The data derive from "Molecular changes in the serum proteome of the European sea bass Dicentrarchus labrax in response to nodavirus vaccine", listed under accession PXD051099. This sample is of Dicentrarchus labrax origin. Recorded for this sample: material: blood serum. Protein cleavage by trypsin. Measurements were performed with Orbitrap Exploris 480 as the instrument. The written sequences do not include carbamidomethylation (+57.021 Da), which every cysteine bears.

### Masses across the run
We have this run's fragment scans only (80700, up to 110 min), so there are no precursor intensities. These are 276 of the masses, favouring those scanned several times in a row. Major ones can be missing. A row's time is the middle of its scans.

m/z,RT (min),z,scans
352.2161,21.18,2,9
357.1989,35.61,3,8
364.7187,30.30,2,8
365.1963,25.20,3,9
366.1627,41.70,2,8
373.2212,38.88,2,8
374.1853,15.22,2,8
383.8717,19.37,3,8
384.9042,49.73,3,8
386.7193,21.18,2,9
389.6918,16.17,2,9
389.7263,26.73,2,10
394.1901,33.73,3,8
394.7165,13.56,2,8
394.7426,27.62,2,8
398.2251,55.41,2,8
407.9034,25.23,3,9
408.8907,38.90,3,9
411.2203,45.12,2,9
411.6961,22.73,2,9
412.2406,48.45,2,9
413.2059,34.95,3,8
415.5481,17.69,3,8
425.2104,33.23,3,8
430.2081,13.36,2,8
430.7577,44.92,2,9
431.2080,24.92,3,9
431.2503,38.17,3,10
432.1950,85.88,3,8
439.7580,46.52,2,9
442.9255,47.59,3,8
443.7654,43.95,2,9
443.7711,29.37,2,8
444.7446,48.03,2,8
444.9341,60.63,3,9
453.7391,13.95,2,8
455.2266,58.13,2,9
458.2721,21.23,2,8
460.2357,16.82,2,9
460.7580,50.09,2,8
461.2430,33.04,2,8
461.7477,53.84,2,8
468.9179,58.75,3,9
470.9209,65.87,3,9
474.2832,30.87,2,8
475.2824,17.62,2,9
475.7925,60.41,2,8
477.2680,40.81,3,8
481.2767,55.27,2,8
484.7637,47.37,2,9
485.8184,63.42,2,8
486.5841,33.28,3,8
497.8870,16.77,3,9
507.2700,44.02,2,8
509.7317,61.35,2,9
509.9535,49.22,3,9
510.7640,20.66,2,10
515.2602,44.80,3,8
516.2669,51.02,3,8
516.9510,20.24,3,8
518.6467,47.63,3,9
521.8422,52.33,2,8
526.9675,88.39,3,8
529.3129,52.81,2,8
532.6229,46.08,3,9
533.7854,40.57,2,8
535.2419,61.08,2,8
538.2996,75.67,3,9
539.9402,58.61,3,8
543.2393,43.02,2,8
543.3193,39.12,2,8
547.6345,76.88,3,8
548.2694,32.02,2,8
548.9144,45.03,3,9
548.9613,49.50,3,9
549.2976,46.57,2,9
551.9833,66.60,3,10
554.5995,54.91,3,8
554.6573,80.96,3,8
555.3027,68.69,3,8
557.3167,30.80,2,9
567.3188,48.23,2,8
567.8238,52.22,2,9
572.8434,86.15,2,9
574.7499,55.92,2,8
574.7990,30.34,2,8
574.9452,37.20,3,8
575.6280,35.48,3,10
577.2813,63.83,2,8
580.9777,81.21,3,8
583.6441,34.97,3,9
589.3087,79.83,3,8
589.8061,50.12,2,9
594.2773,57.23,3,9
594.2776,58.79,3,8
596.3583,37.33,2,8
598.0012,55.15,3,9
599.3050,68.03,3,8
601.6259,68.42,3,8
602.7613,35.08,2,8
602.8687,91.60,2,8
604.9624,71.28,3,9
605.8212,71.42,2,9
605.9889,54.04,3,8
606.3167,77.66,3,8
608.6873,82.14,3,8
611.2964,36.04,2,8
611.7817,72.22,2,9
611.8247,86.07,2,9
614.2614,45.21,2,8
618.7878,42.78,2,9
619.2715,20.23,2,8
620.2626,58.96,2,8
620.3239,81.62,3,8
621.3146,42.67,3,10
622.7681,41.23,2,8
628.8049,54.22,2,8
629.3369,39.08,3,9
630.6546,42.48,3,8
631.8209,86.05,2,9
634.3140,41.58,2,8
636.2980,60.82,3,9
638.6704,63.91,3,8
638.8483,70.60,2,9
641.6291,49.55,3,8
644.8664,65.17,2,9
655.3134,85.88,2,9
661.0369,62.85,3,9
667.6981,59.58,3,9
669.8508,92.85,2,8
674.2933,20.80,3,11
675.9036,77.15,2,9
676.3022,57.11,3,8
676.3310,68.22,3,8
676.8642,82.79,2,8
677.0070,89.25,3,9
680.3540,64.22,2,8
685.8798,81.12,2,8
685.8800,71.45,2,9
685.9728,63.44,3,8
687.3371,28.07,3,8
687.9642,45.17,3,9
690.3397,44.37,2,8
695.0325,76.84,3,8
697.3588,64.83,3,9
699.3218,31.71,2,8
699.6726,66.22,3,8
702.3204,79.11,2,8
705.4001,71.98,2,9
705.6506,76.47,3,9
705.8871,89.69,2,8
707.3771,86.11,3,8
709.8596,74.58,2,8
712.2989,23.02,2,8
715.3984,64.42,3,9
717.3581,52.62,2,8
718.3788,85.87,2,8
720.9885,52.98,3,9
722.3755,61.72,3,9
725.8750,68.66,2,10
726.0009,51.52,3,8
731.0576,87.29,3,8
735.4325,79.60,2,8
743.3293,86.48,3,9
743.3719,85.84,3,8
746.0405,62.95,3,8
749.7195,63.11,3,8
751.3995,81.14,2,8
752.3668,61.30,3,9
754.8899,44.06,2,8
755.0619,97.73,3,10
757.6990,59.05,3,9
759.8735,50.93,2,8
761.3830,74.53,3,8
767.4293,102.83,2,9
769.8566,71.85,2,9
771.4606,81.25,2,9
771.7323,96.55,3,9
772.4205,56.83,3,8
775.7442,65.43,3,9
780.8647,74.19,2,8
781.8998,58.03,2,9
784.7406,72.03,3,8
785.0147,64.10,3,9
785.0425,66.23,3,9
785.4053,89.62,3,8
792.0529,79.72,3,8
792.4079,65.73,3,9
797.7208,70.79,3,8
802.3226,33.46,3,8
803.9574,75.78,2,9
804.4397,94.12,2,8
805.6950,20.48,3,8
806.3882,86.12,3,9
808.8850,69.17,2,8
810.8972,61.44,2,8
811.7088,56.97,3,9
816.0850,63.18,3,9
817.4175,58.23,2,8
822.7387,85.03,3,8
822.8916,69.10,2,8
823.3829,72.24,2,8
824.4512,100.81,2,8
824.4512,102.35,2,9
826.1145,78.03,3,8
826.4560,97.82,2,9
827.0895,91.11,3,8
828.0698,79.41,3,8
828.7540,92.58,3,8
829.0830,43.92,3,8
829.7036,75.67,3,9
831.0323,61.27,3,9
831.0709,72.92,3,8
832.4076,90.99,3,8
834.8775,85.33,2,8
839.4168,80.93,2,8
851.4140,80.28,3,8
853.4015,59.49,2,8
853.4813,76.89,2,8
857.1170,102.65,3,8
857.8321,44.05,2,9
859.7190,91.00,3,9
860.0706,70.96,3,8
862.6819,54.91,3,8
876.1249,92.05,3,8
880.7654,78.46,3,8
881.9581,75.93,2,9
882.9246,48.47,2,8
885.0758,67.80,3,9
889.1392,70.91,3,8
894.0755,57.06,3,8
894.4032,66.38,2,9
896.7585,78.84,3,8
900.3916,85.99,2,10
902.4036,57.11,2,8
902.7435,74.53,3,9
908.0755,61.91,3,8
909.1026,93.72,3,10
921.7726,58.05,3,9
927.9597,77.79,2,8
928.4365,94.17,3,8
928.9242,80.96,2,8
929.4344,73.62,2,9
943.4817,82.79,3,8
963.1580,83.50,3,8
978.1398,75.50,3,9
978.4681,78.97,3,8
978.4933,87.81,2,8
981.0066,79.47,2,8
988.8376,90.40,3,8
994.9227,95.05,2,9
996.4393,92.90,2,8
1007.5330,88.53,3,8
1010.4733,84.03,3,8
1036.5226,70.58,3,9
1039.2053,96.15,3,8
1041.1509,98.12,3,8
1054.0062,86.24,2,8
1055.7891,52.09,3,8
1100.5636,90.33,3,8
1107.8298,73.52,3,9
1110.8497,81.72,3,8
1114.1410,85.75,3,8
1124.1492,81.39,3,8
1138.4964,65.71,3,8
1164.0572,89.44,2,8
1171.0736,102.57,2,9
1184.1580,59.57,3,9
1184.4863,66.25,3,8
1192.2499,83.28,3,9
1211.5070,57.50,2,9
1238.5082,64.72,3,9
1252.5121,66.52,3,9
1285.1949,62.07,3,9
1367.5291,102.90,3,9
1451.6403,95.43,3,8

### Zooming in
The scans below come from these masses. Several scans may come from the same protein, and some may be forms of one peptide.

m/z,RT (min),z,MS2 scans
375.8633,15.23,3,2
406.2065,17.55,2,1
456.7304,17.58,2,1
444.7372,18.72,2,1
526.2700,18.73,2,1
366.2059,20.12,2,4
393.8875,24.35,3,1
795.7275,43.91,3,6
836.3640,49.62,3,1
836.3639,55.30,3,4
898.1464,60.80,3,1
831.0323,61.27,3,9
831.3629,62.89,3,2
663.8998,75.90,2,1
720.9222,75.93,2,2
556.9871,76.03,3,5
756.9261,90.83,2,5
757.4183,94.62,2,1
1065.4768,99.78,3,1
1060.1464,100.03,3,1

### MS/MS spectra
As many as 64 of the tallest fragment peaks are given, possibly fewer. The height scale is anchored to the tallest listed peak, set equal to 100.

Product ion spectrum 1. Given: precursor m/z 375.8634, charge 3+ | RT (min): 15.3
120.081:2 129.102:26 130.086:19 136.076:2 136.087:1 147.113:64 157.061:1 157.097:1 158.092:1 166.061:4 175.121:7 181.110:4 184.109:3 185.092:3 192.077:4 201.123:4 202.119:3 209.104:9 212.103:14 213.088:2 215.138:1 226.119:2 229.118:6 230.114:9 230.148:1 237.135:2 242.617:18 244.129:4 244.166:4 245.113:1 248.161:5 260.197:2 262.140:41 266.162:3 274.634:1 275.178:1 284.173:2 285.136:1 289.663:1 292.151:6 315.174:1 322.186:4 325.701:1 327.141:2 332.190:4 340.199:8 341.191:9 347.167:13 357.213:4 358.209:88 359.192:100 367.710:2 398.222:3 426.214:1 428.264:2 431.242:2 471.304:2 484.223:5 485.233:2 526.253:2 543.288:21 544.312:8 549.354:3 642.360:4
Possible peptides:
- RGTLDVHGDR - 0.90
From: Hephaestin (cp, A0A8C4EKL5)
Explained peaks:
* 158.092 = b3++
* 175.121 = y1
* 242.617 = y4++
* 292.151 = y5++
* 315.174 = b3
* 347.167 = y3
* 428.264 = b4
* 484.223 = y4
* 485.233 = y9++
* 526.253 = b5-NH3
* 543.288 = b5
* 642.360 = b6

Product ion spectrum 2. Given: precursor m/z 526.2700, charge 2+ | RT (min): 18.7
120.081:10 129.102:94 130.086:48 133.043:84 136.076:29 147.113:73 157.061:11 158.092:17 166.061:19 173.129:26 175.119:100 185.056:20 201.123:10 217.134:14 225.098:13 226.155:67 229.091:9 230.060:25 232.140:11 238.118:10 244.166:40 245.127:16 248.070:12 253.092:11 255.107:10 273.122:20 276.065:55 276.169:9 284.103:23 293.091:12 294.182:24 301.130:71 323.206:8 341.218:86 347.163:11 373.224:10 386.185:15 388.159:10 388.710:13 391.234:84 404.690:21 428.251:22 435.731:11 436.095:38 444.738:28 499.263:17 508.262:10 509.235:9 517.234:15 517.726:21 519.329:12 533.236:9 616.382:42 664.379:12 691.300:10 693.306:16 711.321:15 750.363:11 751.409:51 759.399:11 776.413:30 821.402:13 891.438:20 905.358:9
Possible peptides:
- YHSHVSPPK - 0.99
From: Hephaestin (cp, A0A8C4EKL5)
Explained peaks:
* 129.102 = y1-H2O
* 130.086 = y1-NH3
* 136.076 = immonium Y
* 147.113 = y1
* 226.155 = y2-H2O
* 244.166 = y2
* 301.130 = b2
* 323.206 = y3-H2O
* 341.218 = y3
* 388.159 = b3
* 404.690 = b7++
* 428.251 = y4
* 435.731 = y8-H2O++
* 444.738 = y8++
* 664.379 = y6
* 693.306 = b6-H2O
* 711.321 = b6
* 751.409 = y7

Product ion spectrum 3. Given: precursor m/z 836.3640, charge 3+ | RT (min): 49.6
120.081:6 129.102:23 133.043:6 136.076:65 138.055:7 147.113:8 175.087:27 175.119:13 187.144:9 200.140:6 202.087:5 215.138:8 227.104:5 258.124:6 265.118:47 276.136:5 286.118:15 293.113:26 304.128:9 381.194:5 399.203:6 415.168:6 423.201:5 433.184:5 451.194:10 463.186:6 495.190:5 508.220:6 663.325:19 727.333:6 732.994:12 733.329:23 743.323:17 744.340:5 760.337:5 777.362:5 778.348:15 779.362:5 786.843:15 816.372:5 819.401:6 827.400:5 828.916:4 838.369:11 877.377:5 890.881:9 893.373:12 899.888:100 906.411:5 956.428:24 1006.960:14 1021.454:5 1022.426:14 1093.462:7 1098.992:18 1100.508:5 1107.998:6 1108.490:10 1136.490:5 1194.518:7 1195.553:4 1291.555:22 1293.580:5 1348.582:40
Possible peptides:
- YEW[Oxidation]TLPESHGPTAEDDNCLTR - 0.90
From: Hephaestin (cp, A0A8C4EKL5)
Explained peaks:
* 133.043 = immonium C(cam)
* 136.076 = immonium Y
* 175.119 = y1
* 187.144 = int. TL-CO
* 215.138 = int. TL
* 227.104 = int. PE
* 265.118 = a2
* 276.136 = int. W[Oxidation]T-CO
* 286.118 = int. W[Oxidation]T-H2O
* 293.113 = b2
* 304.128 = int. W[Oxidation]T
* 451.194 = int. PESH
* 495.190 = b3
* 508.220 = int. PESHG
* 663.325 = y5
* 743.323 = b13++
* 760.337 = y6-H2O
* 778.348 = y6
* 786.843 = y14++
* 890.881 = y16-H2O++
* 893.373 = y7
* 899.888 = y16++
* 956.428 = y17++
* 1006.960 = y18++
* 1022.426 = y8
* 1093.462 = y9
* 1098.992 = y19-H2O++
* 1107.998 = y19++
* 1108.490 = y19++ 13C
* 1194.518 = y10
* 1291.555 = y11
* 1348.582 = y12

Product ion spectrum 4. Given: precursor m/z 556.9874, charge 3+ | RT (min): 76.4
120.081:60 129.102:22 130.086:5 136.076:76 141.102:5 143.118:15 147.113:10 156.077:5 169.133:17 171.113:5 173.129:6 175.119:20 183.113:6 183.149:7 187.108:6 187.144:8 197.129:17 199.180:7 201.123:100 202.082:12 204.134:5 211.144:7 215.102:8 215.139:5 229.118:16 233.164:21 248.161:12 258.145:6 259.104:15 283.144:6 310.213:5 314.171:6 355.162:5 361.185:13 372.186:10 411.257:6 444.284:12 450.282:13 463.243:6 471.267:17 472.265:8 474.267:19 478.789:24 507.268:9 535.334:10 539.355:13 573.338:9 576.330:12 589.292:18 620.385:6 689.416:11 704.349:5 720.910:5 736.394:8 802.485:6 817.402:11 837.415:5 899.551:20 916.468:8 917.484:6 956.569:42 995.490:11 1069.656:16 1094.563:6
Possible peptides:
- DINSGLIGPLIICKR - 0.99
From: Hephaestin (cp, A0A8C4EKL5)
Explained peaks:
* 175.119 = y1
* 201.123 = a2
* 229.118 = b2
* 258.145 = int. SGL
* 259.104 = int. NSG
* 372.186 = int. INSG
* 450.282 = y7++
* 463.243 = y3
* 478.789 = y8++
* 535.334 = y9++
* 576.330 = y4
* 620.385 = y11++
* 689.416 = y5
* 720.910 = y13++
* 802.485 = y6
* 899.551 = y7
* 956.569 = y8
* 1069.656 = y9

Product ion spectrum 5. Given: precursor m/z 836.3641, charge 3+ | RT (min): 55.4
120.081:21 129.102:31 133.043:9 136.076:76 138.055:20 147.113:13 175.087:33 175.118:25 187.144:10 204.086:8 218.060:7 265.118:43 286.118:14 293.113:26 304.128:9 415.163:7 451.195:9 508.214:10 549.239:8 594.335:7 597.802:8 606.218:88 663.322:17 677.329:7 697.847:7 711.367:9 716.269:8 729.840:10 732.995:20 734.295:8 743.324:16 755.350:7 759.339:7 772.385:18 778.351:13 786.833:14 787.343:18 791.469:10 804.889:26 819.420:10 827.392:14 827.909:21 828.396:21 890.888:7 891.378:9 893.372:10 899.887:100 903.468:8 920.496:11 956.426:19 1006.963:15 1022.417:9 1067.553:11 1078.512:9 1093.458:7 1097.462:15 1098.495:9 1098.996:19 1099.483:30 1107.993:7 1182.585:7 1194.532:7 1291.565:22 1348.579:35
The same precursor as scan 3, but 6 min later. Shared peaks include that scan's y9, y11, y12, y14++, y16++, y17++, y18++ and y19++.
Possible peptides:
- YEW[Oxidation]TLPESHGPTAEDDNCLTR - 0.90
From: Hephaestin (cp, A0A8C4EKL5)
Explained peaks:
* 133.043 = immonium C(cam)
* 136.076 = immonium Y
* 175.118 = y1
* 265.118 = a2
* 286.118 = int. W[Oxidation]T-H2O
* 293.113 = b2
* 304.128 = int. W[Oxidation]T
* 451.195 = int. PESH
* 508.214 = int. PESHG
* 663.322 = y5
* 743.324 = b13++
* 778.351 = y6
* 786.833 = y14++
* 890.888 = y16-H2O++
* 891.378 = y16-NH3++
* 893.372 = y7
* 899.887 = y16++
* 956.426 = y17++
* 1006.963 = y18++
* 1022.417 = y8
* 1093.458 = y9
* 1098.996 = y19-H2O++
* 1099.483 = y19-NH3++
* 1107.993 = y19++
* 1291.565 = y11
* 1348.579 = y12

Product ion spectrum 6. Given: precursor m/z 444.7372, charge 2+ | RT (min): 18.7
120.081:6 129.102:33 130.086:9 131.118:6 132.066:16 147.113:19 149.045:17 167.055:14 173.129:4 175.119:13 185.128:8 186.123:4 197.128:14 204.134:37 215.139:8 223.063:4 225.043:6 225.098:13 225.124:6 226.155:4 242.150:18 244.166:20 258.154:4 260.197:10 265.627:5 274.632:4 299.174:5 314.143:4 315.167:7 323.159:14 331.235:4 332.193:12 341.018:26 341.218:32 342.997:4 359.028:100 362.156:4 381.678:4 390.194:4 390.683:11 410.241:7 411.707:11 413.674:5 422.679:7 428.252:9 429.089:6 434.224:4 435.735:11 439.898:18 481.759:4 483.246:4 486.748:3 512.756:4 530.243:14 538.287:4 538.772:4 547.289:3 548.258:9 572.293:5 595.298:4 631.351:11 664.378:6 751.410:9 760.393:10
Relative to scan 2, the neutral mass is about 163.07 Da lighter. The peaks in common include scan 2's y1, y2, y3, y4, y6 and y7. Moved by the same mass, divided by the ion's charge: that scan's b3 to 225.098 (b2 here), b6 to 548.258 (b5 here), b7++ to 323.159 (b6++ here).
Possible peptides:
- HSHVSPPK - 0.99
From: Hephaestin (cp, A0A8C4EKL5)
Explained peaks:
* 129.102 = y1-H2O
* 130.086 = y1-NH3
* 147.113 = y1
* 225.098 = b2
* 226.155 = y2-H2O
* 244.166 = y2
* 265.627 = b5-H2O++
* 274.632 = b5++
* 323.159 = b6++
* 341.218 = y3
* 362.156 = b3
* 410.241 = y4-H2O
* 428.252 = y4
* 435.735 = precursor-H2O++
* 530.243 = b5-H2O
* 548.258 = b5
* 664.378 = y6
* 751.410 = y7

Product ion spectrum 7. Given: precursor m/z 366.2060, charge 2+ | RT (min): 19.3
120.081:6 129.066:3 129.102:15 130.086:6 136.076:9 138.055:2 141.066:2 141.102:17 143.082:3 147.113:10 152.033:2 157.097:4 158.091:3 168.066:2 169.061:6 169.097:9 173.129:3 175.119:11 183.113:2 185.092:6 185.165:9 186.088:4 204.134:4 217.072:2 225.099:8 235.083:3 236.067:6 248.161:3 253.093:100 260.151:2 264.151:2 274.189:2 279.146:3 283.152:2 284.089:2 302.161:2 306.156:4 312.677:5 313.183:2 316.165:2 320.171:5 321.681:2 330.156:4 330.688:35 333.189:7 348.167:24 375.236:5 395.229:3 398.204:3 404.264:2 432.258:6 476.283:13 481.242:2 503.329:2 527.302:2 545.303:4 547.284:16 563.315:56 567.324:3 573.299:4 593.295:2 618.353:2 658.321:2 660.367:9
Possible peptides:
- APSTTVR - 0.99
From: Hephaestin (cp, A0A8C4EKL5)
Explained peaks:
* 141.102 = a2
* 158.091 = y1-NH3
* 169.097 = b2
* 175.119 = y1
* 274.189 = y2
* 321.681 = y6-H2O++
* 330.688 = y6++
* 375.236 = y3
* 476.283 = y4
* 545.303 = y5-H2O
* 563.315 = y5
* 660.367 = y6

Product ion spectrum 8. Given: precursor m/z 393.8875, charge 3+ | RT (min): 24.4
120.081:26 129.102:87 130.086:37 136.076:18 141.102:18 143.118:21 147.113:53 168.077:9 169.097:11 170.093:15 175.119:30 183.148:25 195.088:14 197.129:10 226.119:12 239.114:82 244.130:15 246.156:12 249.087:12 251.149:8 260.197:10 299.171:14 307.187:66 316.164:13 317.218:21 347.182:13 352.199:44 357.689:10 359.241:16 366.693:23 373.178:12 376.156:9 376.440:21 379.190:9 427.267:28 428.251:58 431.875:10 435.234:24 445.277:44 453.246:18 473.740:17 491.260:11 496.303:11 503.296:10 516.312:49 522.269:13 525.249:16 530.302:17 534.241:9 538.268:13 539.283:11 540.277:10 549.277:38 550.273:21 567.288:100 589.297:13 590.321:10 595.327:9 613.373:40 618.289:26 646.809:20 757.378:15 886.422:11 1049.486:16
Possible peptides:
- THITNPAQGLK - 0.99
From: Hephaestin (cp, A0A8C4EKL5)
Explained peaks:
* 129.102 = y1-H2O
* 130.086 = y1-NH3
* 141.102 = int. PA-CO
* 147.113 = y1
* 169.097 = int. PA
* 239.114 = b2
* 251.149 = int. HI
* 260.197 = y2
* 299.171 = int. QGL
* 307.187 = y6++
* 317.218 = y3
* 352.199 = b3
* 427.267 = y4-H2O
* 428.251 = y4-NH3
* 435.234 = b4-H2O
* 445.277 = y4
* 453.246 = b4
* 516.312 = y5
* 549.277 = b5-H2O
* 567.288 = b5
* 613.373 = y6

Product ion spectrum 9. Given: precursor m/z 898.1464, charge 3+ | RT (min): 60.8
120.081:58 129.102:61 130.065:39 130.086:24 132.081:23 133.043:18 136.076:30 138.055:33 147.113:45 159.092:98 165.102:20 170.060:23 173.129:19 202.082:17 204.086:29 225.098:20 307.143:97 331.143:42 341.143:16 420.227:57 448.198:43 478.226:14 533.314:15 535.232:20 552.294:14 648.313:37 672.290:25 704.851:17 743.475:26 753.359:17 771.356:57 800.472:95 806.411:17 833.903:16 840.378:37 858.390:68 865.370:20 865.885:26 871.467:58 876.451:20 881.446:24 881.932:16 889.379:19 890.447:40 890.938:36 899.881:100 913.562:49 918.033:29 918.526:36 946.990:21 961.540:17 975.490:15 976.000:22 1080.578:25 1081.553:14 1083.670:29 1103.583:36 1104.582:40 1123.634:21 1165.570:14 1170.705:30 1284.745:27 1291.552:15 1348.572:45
Possible peptides:
- FYHSHVSPPKDINSGLIGPLIICK - 0.99
From: Hephaestin (cp, A0A8C4EKL5)
Explained peaks:
* 120.081 = immonium F
* 129.102 = y1-H2O
* 130.086 = y1-NH3
* 133.043 = immonium C(cam)
* 136.076 = immonium Y
* 147.113 = y1
* 202.082 = int. NS
* 225.098 = int. HS
* 307.143 = y2
* 420.227 = y3
* 448.198 = b3
* 478.226 = b8++
* 533.314 = y4
* 535.232 = b4
* 648.313 = b11++
* 672.290 = b5
* 704.851 = b12++
* 753.359 = b6-H2O
* 771.356 = b6
* 800.472 = y7
* 833.903 = b15++
* 840.378 = b7-H2O
* 858.390 = b7
* 881.446 = b16-H2O++
* 881.932 = b16-NH3++
* 890.447 = b16++
* 913.562 = y8
* 918.033 = y17++
* 946.990 = b17++
* 961.540 = y18++
* 975.490 = b18++
* 976.000 = b18++ 13C
* 1080.578 = b20++
* 1083.670 = y10
* 1170.705 = y11
* 1284.745 = y12

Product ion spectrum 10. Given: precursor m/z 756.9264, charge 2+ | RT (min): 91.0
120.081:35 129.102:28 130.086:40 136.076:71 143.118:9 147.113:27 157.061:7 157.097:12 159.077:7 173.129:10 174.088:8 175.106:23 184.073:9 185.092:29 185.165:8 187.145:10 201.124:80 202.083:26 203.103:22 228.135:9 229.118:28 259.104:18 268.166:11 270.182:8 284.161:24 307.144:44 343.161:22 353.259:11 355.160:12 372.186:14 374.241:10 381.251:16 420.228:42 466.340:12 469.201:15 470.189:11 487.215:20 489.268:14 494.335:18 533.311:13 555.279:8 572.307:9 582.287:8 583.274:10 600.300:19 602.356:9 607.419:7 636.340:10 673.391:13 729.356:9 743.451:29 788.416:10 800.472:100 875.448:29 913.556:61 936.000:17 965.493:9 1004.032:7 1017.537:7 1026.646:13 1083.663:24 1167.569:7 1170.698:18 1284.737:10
Against scan 4, this peptide measures about 156.10 Da lighter. Shared peaks include scan 4's b2. Moved by the same mass: scan 4's y3 to 307.144 (y2 here), y4 to 420.228 (y3 here), y5 to 533.311 (y4 here), y7 to 743.451 (y6 here), y8 to 800.472 (y7 here).
Possible peptides:
- DINSGLIGPLIICK - 0.99
From: Hephaestin (cp, A0A8C4EKL5)
Explained peaks:
* 129.102 = y1-H2O
* 130.086 = y1-NH3
* 147.113 = y1
* 174.088 = int. NS-CO
* 184.073 = int. NS-H2O
* 201.124 = a2
* 202.083 = int. NS
* 228.135 = int. IN
* 229.118 = b2
* 259.104 = int. NSG
* 268.166 = int. IGP
* 307.144 = y2
* 343.161 = b3
* 372.186 = int. INSG
* 381.251 = int. LIGP
* 420.228 = y3
* 469.201 = b5-H2O
* 470.189 = b5-NH3
* 487.215 = b5
* 533.311 = y4
* 572.307 = a6
* 582.287 = b6-H2O
* 583.274 = b6-NH3
* 600.300 = b6
* 743.451 = y6
* 800.472 = y7
* 913.556 = y8
* 1026.646 = y9
* 1083.663 = y10
* 1170.698 = y11
* 1284.737 = y12

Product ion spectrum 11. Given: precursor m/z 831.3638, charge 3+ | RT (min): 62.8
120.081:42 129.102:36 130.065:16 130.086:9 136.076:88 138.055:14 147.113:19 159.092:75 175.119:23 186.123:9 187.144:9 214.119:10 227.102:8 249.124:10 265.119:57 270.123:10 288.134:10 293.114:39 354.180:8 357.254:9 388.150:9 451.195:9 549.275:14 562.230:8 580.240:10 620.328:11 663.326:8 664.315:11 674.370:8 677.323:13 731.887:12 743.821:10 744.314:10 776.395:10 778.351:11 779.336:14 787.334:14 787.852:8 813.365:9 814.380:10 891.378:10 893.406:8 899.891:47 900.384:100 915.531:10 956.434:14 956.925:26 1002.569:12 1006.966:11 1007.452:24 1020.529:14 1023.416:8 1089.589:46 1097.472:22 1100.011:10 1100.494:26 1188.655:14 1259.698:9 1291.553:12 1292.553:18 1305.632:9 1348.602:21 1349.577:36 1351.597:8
Against scan 3, the neutral mass is about 15.00 Da lighter. Recurring here: scan 3's b2 and y1. Shifted by that mass, divided by the ion's charge: scan 3's y19++ to 1100.494.
Possible peptides:
- YEWTLPESHGPTAEDDN[Deamidated]CLTR - 0.95
From: Hephaestin (cp, A0A8C4EKL5)
Explained peaks:
* 136.076 = immonium Y
* 159.092 = immonium W
* 175.119 = y1
* 186.123 = y3-H2O++
* 227.102 = int. PE
* 265.119 = a2
* 270.123 = int. WT-H2O
* 288.134 = int. WT
* 293.114 = b2
* 451.195 = a3
* 549.275 = y4
* 562.230 = b4-H2O
* 580.240 = b4
* 664.315 = y5
* 743.821 = y13++
* 779.336 = y6
* 787.334 = y14++
* 891.378 = y16-H2O++
* 900.384 = y16++
* 956.925 = y17++
* 1007.452 = y18++
* 1023.416 = y8
* 1100.494 = y19++
* 1292.553 = y11
* 1349.577 = y12

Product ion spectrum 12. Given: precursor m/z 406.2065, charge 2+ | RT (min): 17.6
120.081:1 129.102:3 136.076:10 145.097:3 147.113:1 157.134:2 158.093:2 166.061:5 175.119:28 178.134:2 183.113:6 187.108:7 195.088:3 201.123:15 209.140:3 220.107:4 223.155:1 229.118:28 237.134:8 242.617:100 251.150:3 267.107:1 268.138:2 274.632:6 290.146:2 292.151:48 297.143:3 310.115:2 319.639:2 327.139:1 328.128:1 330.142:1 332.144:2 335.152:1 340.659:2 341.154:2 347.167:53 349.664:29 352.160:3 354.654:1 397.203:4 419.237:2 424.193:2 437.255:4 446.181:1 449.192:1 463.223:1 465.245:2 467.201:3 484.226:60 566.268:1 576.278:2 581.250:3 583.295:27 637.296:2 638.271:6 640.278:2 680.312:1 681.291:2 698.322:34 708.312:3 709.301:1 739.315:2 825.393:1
Compared with scan 1, this peptide measures about 314.17 Da lighter. Recurring here: that scan's y1, y3, y4, y4++ and y5++. Moved by the same mass: that scan's b5 to 229.118 (b2 here).
Possible peptides:
- LDVHGDR - 0.99
From: Hephaestin (cp, A0A8C4EKL5)
Explained peaks:
* 158.093 = y1-NH3
* 175.119 = y1
* 195.088 = int. HG
* 201.123 = a2
* 209.140 = int. VH-CO
* 229.118 = b2
* 237.134 = int. VH
* 242.617 = y4++
* 290.146 = y2
* 292.151 = y5++
* 310.115 = int. HGD
* 330.142 = y3-NH3
* 340.659 = y6-H2O++
* 341.154 = y6-NH3++
* 347.167 = y3
* 349.664 = y6++
* 352.160 = int. DVH
* 397.203 = precursor-H2O++
* 465.245 = b4
* 467.201 = y4-NH3
* 484.226 = y4
* 566.268 = y5-NH3
* 583.295 = y5
* 637.296 = b6
* 680.312 = y6-H2O
* 681.291 = y6-NH3
* 698.322 = y6

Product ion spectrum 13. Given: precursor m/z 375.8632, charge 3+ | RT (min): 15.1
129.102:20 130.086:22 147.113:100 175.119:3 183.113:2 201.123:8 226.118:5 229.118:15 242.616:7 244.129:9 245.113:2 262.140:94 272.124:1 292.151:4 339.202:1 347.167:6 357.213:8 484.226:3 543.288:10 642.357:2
Same precursor as scan 1 and at about the same time. Recurring here: scan 1's b5, b6, y1, y3, y4, y4++ and y5++.
Possible peptides:
- RGTLDVHGDR - 0.90
From: Hephaestin (cp, A0A8C4EKL5)
Explained peaks:
* 175.119 = y1
* 242.616 = y4++
* 292.151 = y5++
* 347.167 = y3
* 484.226 = y4
* 543.288 = b5
* 642.357 = b6

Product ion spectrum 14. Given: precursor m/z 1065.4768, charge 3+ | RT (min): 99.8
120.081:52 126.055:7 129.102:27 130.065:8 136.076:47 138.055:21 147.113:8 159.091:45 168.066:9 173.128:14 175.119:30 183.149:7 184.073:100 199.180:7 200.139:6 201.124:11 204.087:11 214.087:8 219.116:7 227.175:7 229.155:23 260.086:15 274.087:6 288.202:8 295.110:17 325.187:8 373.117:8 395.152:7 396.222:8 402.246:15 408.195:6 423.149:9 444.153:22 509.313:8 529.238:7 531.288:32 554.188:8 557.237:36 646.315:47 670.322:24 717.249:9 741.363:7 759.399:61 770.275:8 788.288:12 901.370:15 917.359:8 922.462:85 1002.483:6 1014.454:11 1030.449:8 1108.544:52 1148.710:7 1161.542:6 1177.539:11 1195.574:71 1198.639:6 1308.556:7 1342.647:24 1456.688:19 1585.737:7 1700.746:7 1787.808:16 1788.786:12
Possible peptides:
- SGDYMYALLFM[Oxidation]VSDENFSWYLDENIR - 0.99
From: Hephaestin (cp, A0A8C4EKL5)
Explained peaks:
* 120.081 = immonium F
* 136.076 = immonium Y
* 159.091 = immonium W
* 175.119 = y1
* 199.180 = int. LL-CO
* 227.175 = int. LL
* 260.086 = b3
* 288.202 = y2
* 295.110 = int. YM
* 402.246 = y3
* 408.195 = int. LFM[Oxidation]
* 423.149 = b4
* 531.288 = y4
* 554.188 = b5
* 646.315 = y5
* 717.249 = b6
* 759.399 = y6
* 770.275 = b7-H2O
* 788.288 = b7
* 901.370 = b8
* 922.462 = y7
* 1014.454 = b9
* 1108.544 = y8
* 1161.542 = b10
* 1195.574 = y9
* 1308.556 = b11
* 1342.647 = y10
* 1456.688 = y11
* 1585.737 = y12
* 1700.746 = y13
* 1787.808 = y14
* 1788.786 = b16-CH4SO

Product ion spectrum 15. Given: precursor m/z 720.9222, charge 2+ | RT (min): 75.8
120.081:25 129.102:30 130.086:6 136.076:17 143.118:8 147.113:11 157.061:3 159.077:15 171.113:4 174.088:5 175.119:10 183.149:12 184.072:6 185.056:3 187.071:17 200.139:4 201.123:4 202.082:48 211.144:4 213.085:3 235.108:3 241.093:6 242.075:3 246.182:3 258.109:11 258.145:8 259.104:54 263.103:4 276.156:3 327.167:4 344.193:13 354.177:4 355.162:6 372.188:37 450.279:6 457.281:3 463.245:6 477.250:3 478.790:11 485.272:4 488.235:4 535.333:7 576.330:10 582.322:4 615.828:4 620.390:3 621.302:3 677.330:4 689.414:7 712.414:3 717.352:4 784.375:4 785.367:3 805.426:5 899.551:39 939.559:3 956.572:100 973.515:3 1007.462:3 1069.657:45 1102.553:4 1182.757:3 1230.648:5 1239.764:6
Relative to scan 4, this peptide measures about 228.11 Da lighter. The peaks in common include scan 4's y5, y7, y7++, y8, y8++, y9, y9++ and y11++.
Possible peptides:
- NSGLIGPLIICKR - 0.99
From: Hephaestin (cp, A0A8C4EKL5)
Explained peaks:
* 143.118 = int. GL-CO
* 171.113 = int. GL
* 174.088 = a2
* 175.119 = y1
* 183.149 = int. PL-CO
* 184.072 = b2-H2O
* 185.056 = b2-NH3
* 202.082 = b2
* 211.144 = int. PL
* 241.093 = b3-H2O
* 242.075 = b3-NH3
* 258.145 = int. SGL
* 259.104 = b3
* 344.193 = a4
* 354.177 = b4-H2O
* 355.162 = b4-NH3
* 372.188 = b4
* 450.279 = y7++
* 463.245 = y3
* 478.790 = y8++
* 485.272 = b5
* 535.333 = y9++
* 576.330 = y4
* 620.390 = y11++
* 689.414 = y5
* 712.414 = precursor-NH3++
* 899.551 = y7
* 956.572 = y8
* 1069.657 = y9
* 1239.764 = y11

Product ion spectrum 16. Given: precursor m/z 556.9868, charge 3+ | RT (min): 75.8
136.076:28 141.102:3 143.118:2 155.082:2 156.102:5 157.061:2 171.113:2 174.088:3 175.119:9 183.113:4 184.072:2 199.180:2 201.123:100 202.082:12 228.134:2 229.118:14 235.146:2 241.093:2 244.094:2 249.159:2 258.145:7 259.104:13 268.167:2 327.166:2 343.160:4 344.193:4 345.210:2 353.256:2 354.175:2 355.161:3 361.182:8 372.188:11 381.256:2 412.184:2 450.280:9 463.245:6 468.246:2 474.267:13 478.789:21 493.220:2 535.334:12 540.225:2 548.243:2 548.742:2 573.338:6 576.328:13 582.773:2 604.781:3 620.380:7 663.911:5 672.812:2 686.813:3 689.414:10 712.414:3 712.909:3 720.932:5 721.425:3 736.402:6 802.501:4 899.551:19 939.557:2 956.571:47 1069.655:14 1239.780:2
The same precursor as scan 4. Shared peaks include that scan's y6, y7, y7++, y8, y8++, y9, y9++ and y11++.
Possible peptides:
- DINSGLIGPLIICKR - 0.99
From: Hephaestin (cp, A0A8C4EKL5)
Explained peaks:
* 143.118 = int. GL-CO
* 155.082 = int. GP
* 171.113 = int. GL
* 174.088 = int. NS-CO
* 175.119 = y1
* 184.072 = int. NS-H2O
* 201.123 = a2
* 202.082 = int. NS
* 228.134 = int. IN
* 229.118 = b2
* 241.093 = int. NSG-H2O
* 258.145 = int. SGL
* 259.104 = int. NSG
* 268.167 = int. IGP
* 343.160 = b3
* 345.210 = y5++
* 372.188 = int. INSG
* 412.184 = b4-H2O
* 450.280 = y7++
* 463.245 = y3
* 478.789 = y8++
* 535.334 = y9++
* 576.328 = y4
* 620.380 = y11++
* 689.414 = y5
* 712.414 = y13-NH3++
* 720.932 = y13++
* 802.501 = y6
* 899.551 = y7
* 939.557 = y8-NH3
* 956.571 = y8
* 1069.655 = y9

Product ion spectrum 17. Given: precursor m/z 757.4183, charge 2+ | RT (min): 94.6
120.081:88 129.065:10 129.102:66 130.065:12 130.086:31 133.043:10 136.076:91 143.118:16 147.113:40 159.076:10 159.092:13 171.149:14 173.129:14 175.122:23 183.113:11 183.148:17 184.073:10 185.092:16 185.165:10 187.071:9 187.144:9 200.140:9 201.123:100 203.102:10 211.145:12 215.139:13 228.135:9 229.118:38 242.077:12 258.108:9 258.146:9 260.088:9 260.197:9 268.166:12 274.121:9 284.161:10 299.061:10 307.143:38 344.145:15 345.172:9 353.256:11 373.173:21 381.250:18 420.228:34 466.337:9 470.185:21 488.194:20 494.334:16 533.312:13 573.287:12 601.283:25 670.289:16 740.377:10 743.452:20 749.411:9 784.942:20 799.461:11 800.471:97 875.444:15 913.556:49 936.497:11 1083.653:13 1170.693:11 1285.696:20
Compared with scan 10, the neutral mass is about 0.98 Da heavier. Recurring here: scan 10's y2, y3, y4, y6, y7, y8, y10 and y11. Moved by the same mass: scan 10's b3 to 344.145, b5 to 488.194, b6 to 601.283.
Possible peptides:
- DIN[Deamidated]SGLIGPLIICK - 0.99
From: Hephaestin (cp, A0A8C4EKL5)
Explained peaks:
* 129.102 = y1-H2O
* 130.086 = y1-NH3
* 133.043 = immonium C(cam)
* 147.113 = y1
* 183.148 = int. PL-CO
* 201.123 = a2
* 211.145 = int. PL
* 229.118 = b2
* 242.077 = int. N[Deamidated]SG-H2O
* 258.146 = int. SGL
* 260.088 = int. N[Deamidated]SG
* 268.166 = int. IGP
* 274.121 = int. IC
* 307.143 = y2
* 344.145 = b3
* 373.173 = int. IN[Deamidated]SG
* 381.250 = int. LIGP
* 420.228 = y3
* 470.185 = b5-H2O
* 488.194 = b5
* 533.312 = y4
* 573.287 = a6
* 601.283 = b6
* 743.452 = y6
* 800.471 = y7
* 913.556 = y8
* 1083.653 = y10
* 1170.693 = y11

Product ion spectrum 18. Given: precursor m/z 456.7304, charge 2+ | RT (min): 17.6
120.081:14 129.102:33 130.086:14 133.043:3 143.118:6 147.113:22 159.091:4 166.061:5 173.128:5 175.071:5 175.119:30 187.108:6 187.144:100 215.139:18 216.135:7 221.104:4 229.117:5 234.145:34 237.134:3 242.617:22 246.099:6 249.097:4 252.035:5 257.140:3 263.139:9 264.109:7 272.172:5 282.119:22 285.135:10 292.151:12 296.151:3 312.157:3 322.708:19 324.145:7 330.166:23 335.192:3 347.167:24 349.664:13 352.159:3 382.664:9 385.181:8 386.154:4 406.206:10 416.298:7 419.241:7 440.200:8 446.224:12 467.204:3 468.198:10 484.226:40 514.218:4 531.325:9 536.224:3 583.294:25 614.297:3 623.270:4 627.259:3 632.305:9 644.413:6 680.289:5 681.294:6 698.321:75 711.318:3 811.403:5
Against scan 12, this peptide measures about 101.05 Da heavier. The peaks in common include that scan's y1, y3, y4, y4++, y5, y5++, y6 and y6++. Shifted by that mass: that scan's b2 to 330.166 (b3 here).
Possible peptides:
- TLDVHGDR - 0.99
From: Hephaestin (cp, A0A8C4EKL5)
Explained peaks:
* 175.119 = y1
* 187.144 = a2
* 215.139 = b2
* 229.117 = int. LD
* 237.134 = int. VH
* 242.617 = y4++
* 292.151 = y5++
* 312.157 = b6++
* 330.166 = b3
* 347.167 = y3
* 349.664 = y6++
* 352.159 = int. DVH
* 406.206 = y7++
* 467.204 = y4-NH3
* 484.226 = y4
* 583.294 = y5
* 681.294 = y6-NH3
* 698.321 = y6
* 811.403 = y7

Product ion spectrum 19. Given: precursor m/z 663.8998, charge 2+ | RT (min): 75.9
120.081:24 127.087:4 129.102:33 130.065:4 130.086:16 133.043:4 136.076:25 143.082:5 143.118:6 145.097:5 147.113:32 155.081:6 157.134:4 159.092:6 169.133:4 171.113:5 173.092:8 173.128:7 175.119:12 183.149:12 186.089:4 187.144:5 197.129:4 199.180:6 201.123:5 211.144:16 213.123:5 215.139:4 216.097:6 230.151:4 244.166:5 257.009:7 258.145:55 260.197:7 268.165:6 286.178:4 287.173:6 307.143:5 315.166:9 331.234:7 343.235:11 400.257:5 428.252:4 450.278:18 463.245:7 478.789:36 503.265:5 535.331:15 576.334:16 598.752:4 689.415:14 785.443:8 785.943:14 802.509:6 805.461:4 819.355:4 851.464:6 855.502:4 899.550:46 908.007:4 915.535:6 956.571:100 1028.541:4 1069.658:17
Compared with scan 15, this peptide measures about 114.04 Da lighter. Shared peaks include scan 15's y4, y5, y7, y7++, y8, y8++, y9 and y9++. Shifted by that mass: scan 15's b4 to 258.145 (b3 here).
Possible peptides:
- SGLIGPLIICKR - 0.99
From: Hephaestin (cp, A0A8C4EKL5)
Explained peaks:
* 127.087 = int. GP-CO
* 133.043 = immonium C(cam)
* 143.118 = int. GL-CO
* 155.081 = int. GP
* 171.113 = int. GL
* 175.119 = y1
* 183.149 = int. PL-CO
* 211.144 = int. PL
* 230.151 = a3
* 258.145 = b3
* 268.165 = int. IGP
* 400.257 = a5
* 428.252 = b5
* 450.278 = y7++
* 463.245 = y3
* 478.789 = y8++
* 535.331 = y9++
* 576.334 = y4
* 689.415 = y5
* 899.550 = y7
* 956.571 = y8
* 1069.658 = y9

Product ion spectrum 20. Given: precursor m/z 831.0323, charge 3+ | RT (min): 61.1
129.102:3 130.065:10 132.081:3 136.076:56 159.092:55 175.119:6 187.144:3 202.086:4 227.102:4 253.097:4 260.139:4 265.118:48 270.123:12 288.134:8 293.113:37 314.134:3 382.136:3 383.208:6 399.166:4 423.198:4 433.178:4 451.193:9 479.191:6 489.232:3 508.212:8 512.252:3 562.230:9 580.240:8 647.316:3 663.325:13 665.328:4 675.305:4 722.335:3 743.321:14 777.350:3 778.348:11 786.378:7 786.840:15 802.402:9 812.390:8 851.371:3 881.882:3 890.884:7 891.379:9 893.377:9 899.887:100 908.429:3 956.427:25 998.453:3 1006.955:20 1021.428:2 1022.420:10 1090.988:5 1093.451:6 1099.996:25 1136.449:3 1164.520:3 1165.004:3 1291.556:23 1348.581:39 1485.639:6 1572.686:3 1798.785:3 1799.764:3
Against scan 11, this peptide measures about 0.99 Da lighter. The peaks in common include that scan's b2, b4 and y1. Shifted by that mass: that scan's y5 to 663.325, y6 to 778.348, y8 to 1022.420, y11 to 1291.556, y12 to 1348.581.
Possible peptides:
- YEWTLPESHGPTAEDDNCLTR - 0.99
From: Hephaestin (cp, A0A8C4EKL5)
Explained peaks:
* 136.076 = immonium Y
* 159.092 = immonium W
* 175.119 = y1
* 227.102 = int. PE
* 260.139 = int. WT-CO
* 265.118 = a2
* 270.123 = int. WT-H2O
* 288.134 = int. WT
* 293.113 = b2
* 314.134 = int. PES
* 451.193 = a3
* 479.191 = b3
* 508.212 = int. PESHG
* 562.230 = b4-H2O
* 580.240 = b4
* 663.325 = y5
* 743.321 = y13++
* 778.348 = y6
* 786.840 = y14++
* 890.884 = y16-H2O++
* 891.379 = y16-NH3++
* 893.377 = y7
* 899.887 = y16++
* 956.427 = y17++
* 1006.955 = y18++
* 1022.420 = y8
* 1090.988 = y19-H2O++
* 1093.451 = y9
* 1099.996 = y19++
* 1164.520 = y20++
* 1291.556 = y11
* 1348.581 = y12
* 1485.639 = y13
* 1572.686 = y14

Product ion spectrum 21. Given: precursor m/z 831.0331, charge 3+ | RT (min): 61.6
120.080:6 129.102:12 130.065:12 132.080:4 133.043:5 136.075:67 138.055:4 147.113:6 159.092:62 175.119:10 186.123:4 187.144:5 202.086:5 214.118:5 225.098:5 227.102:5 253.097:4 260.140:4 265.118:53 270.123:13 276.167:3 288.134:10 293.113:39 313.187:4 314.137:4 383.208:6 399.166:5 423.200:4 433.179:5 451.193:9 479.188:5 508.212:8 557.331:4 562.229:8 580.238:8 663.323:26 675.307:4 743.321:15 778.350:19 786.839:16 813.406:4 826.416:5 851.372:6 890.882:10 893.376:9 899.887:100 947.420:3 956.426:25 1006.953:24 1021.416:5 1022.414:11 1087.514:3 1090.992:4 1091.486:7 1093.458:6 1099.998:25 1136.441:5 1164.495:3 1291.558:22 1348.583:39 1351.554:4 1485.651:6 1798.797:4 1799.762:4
The same precursor as scan 20. Recurring here: that scan's y12, y13, y13++, y14++, y16++, y17++, y18++ and y19++.
Possible peptides:
- YEWTLPESHGPTAEDDNCLTR - 0.99
From: Hephaestin (cp, A0A8C4EKL5)
Explained peaks:
* 133.043 = immonium C(cam)
* 136.075 = immonium Y
* 159.092 = immonium W
* 175.119 = y1
* 186.123 = y3-H2O++
* 225.098 = int. SH
* 227.102 = int. PE
* 260.140 = int. WT-CO
* 265.118 = a2
* 270.123 = int. WT-H2O
* 276.167 = y2
* 288.134 = int. WT
* 293.113 = b2
* 314.137 = int. PES
* 451.193 = a3
* 479.188 = b3
* 508.212 = int. PESHG
* 562.229 = b4-H2O
* 580.238 = b4
* 663.323 = y5
* 675.307 = b5-H2O
* 743.321 = y13++
* 778.350 = y6
* 786.839 = y14++
* 890.882 = y16-H2O++
* 893.376 = y7
* 899.887 = y16++
* 947.420 = y17-H2O++
* 956.426 = y17++
* 1006.953 = y18++
* 1022.414 = y8
* 1090.992 = y19-H2O++
* 1091.486 = y19-NH3++
* 1093.458 = y9
* 1099.998 = y19++
* 1291.558 = y11
* 1348.583 = y12
* 1485.651 = y13

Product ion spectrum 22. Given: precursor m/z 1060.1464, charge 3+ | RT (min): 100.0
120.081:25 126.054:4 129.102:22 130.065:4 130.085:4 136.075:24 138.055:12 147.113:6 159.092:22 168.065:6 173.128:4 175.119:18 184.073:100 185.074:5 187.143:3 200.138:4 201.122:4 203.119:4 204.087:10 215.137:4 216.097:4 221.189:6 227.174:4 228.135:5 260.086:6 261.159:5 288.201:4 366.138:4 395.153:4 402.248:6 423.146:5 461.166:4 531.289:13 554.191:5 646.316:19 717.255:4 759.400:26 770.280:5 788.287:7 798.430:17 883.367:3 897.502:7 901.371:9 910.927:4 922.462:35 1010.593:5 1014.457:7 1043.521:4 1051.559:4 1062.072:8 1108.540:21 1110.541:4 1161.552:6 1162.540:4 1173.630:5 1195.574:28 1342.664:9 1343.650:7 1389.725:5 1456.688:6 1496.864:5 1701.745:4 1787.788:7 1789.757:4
Against scan 14, the neutral mass is about 15.99 Da lighter. The peaks in common include that scan's y4, y5, y6, y7, y8, y9, y11 and y14.
Possible peptides:
- SGDYMYALLFMVSDENFSWYLDENIR - 0.99
From: Hephaestin (cp, A0A8C4EKL5)
Explained peaks:
* 120.081 = immonium F
* 136.075 = immonium Y
* 159.092 = immonium W
* 175.119 = y1
* 200.138 = int. NI-CO
* 227.174 = int. LL
* 228.135 = int. NI
* 260.086 = b3
* 261.159 = int. LF
* 288.201 = y2
* 395.153 = a4
* 402.248 = y3
* 423.146 = b4
* 531.289 = y4
* 554.191 = b5
* 646.316 = y5
* 717.255 = b6
* 759.400 = y6
* 770.280 = b7-H2O
* 788.287 = b7
* 883.367 = b8-H2O
* 901.371 = b8
* 922.462 = y7
* 1014.457 = b9
* 1108.540 = y8
* 1195.574 = y9
* 1456.688 = y11
* 1787.788 = y14

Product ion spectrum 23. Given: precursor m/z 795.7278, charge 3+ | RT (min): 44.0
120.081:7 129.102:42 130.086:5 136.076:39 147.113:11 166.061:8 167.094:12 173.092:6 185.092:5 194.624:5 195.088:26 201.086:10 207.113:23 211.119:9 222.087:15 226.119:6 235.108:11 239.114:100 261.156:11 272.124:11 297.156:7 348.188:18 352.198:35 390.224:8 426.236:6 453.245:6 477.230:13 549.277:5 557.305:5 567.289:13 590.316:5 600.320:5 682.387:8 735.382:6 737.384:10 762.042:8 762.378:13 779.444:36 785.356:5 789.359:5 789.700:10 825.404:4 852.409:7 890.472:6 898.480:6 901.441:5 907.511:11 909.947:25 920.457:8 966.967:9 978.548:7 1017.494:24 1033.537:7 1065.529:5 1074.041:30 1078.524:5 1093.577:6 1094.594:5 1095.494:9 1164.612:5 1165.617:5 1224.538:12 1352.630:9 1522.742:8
Relative to scan 8, the neutral mass is about 1205.52 Da heavier. Shared peaks include scan 8's b2, b3, b4, b5 and y1. Moved by the same mass, divided by the ion's charge: that scan's y3 to 1522.742 (y13 here), y6++ to 909.947 (y16++ here).
Possible peptides:
- THITNPAQGLKENEDFIESNK - 0.99
From: Hephaestin (cp, A0A8C4EKL5)
Explained peaks:
* 120.081 = immonium F
* 129.102 = y1-H2O
* 130.086 = y1-NH3
* 147.113 = y1
* 211.119 = a2
* 239.114 = b2
* 261.156 = y2
* 297.156 = int. PAQ
* 348.188 = y3
* 352.198 = b3
* 426.236 = int. ITNP
* 453.245 = b4
* 477.230 = y4
* 549.277 = b5-H2O
* 567.289 = b5
* 590.316 = y5
* 735.382 = b7
* 737.384 = y6
* 762.042 = y20+++
* 762.378 = y20+++ 13C
* 852.409 = y7
* 901.441 = y16-NH3++
* 909.947 = y16++
* 920.457 = b9
* 966.967 = y17++
* 1017.494 = y18++
* 1033.537 = b10
* 1065.529 = y19-NH3++
* 1074.041 = y19++
* 1095.494 = y9
* 1224.538 = y10
* 1352.630 = y11
* 1522.742 = y13

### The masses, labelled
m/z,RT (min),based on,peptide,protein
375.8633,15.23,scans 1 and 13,RGTLDVHGDR,Hephaestin (A0A8C4EKL5)
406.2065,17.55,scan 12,LDVHGDR,Hephaestin (A0A8C4EKL5)
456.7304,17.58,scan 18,TLDVHGDR,Hephaestin (A0A8C4EKL5)
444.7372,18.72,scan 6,HSHVSPPK,Hephaestin (A0A8C4EKL5)
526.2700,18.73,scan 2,YHSHVSPPK,Hephaestin (A0A8C4EKL5)
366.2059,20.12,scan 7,APSTTVR,Hephaestin (A0A8C4EKL5)
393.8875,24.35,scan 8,THITNPAQGLK,Hephaestin (A0A8C4EKL5)
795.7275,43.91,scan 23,THITNPAQGLKENEDFIESNK,Hephaestin (A0A8C4EKL5)
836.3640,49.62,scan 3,YEW[Oxidation]TLPESHGPTAEDDNCLTR,Hephaestin (A0A8C4EKL5)
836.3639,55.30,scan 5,YEW[Oxidation]TLPESHGPTAEDDNCLTR,Hephaestin (A0A8C4EKL5)
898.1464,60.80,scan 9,FYHSHVSPPKDINSGLIGPLIICK,Hephaestin (A0A8C4EKL5)
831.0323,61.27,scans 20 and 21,YEWTLPESHGPTAEDDNCLTR,Hephaestin (A0A8C4EKL5)
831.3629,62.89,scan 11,YEWTLPESHGPTAEDDN[Deamidated]CLTR,Hephaestin (A0A8C4EKL5)
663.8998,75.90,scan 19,SGLIGPLIICKR,Hephaestin (A0A8C4EKL5)
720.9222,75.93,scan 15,NSGLIGPLIICKR,Hephaestin (A0A8C4EKL5)
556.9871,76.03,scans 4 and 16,DINSGLIGPLIICKR,Hephaestin (A0A8C4EKL5)
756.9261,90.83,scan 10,DINSGLIGPLIICK,Hephaestin (A0A8C4EKL5)
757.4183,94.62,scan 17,DIN[Deamidated]SGLIGPLIICK,Hephaestin (A0A8C4EKL5)
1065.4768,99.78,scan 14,SGDYMYALLFM[Oxidation]VSDENFSWYLDENIR,Hephaestin (A0A8C4EKL5)
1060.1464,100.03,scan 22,SGDYMYALLFMVSDENFSWYLDENIR,Hephaestin (A0A8C4EKL5)

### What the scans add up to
- Scans 1, 2, 3, 4, 5, 6, 7, 8, 9, 10, 11, 12, 13, 14, 15, 16, 17, 18, 19, 20, 21, 22 and 23: 15 peptides of Hephaestin (cp, A0A8C4EKL5). These scans cover residues 154-262 of its 1073 residues.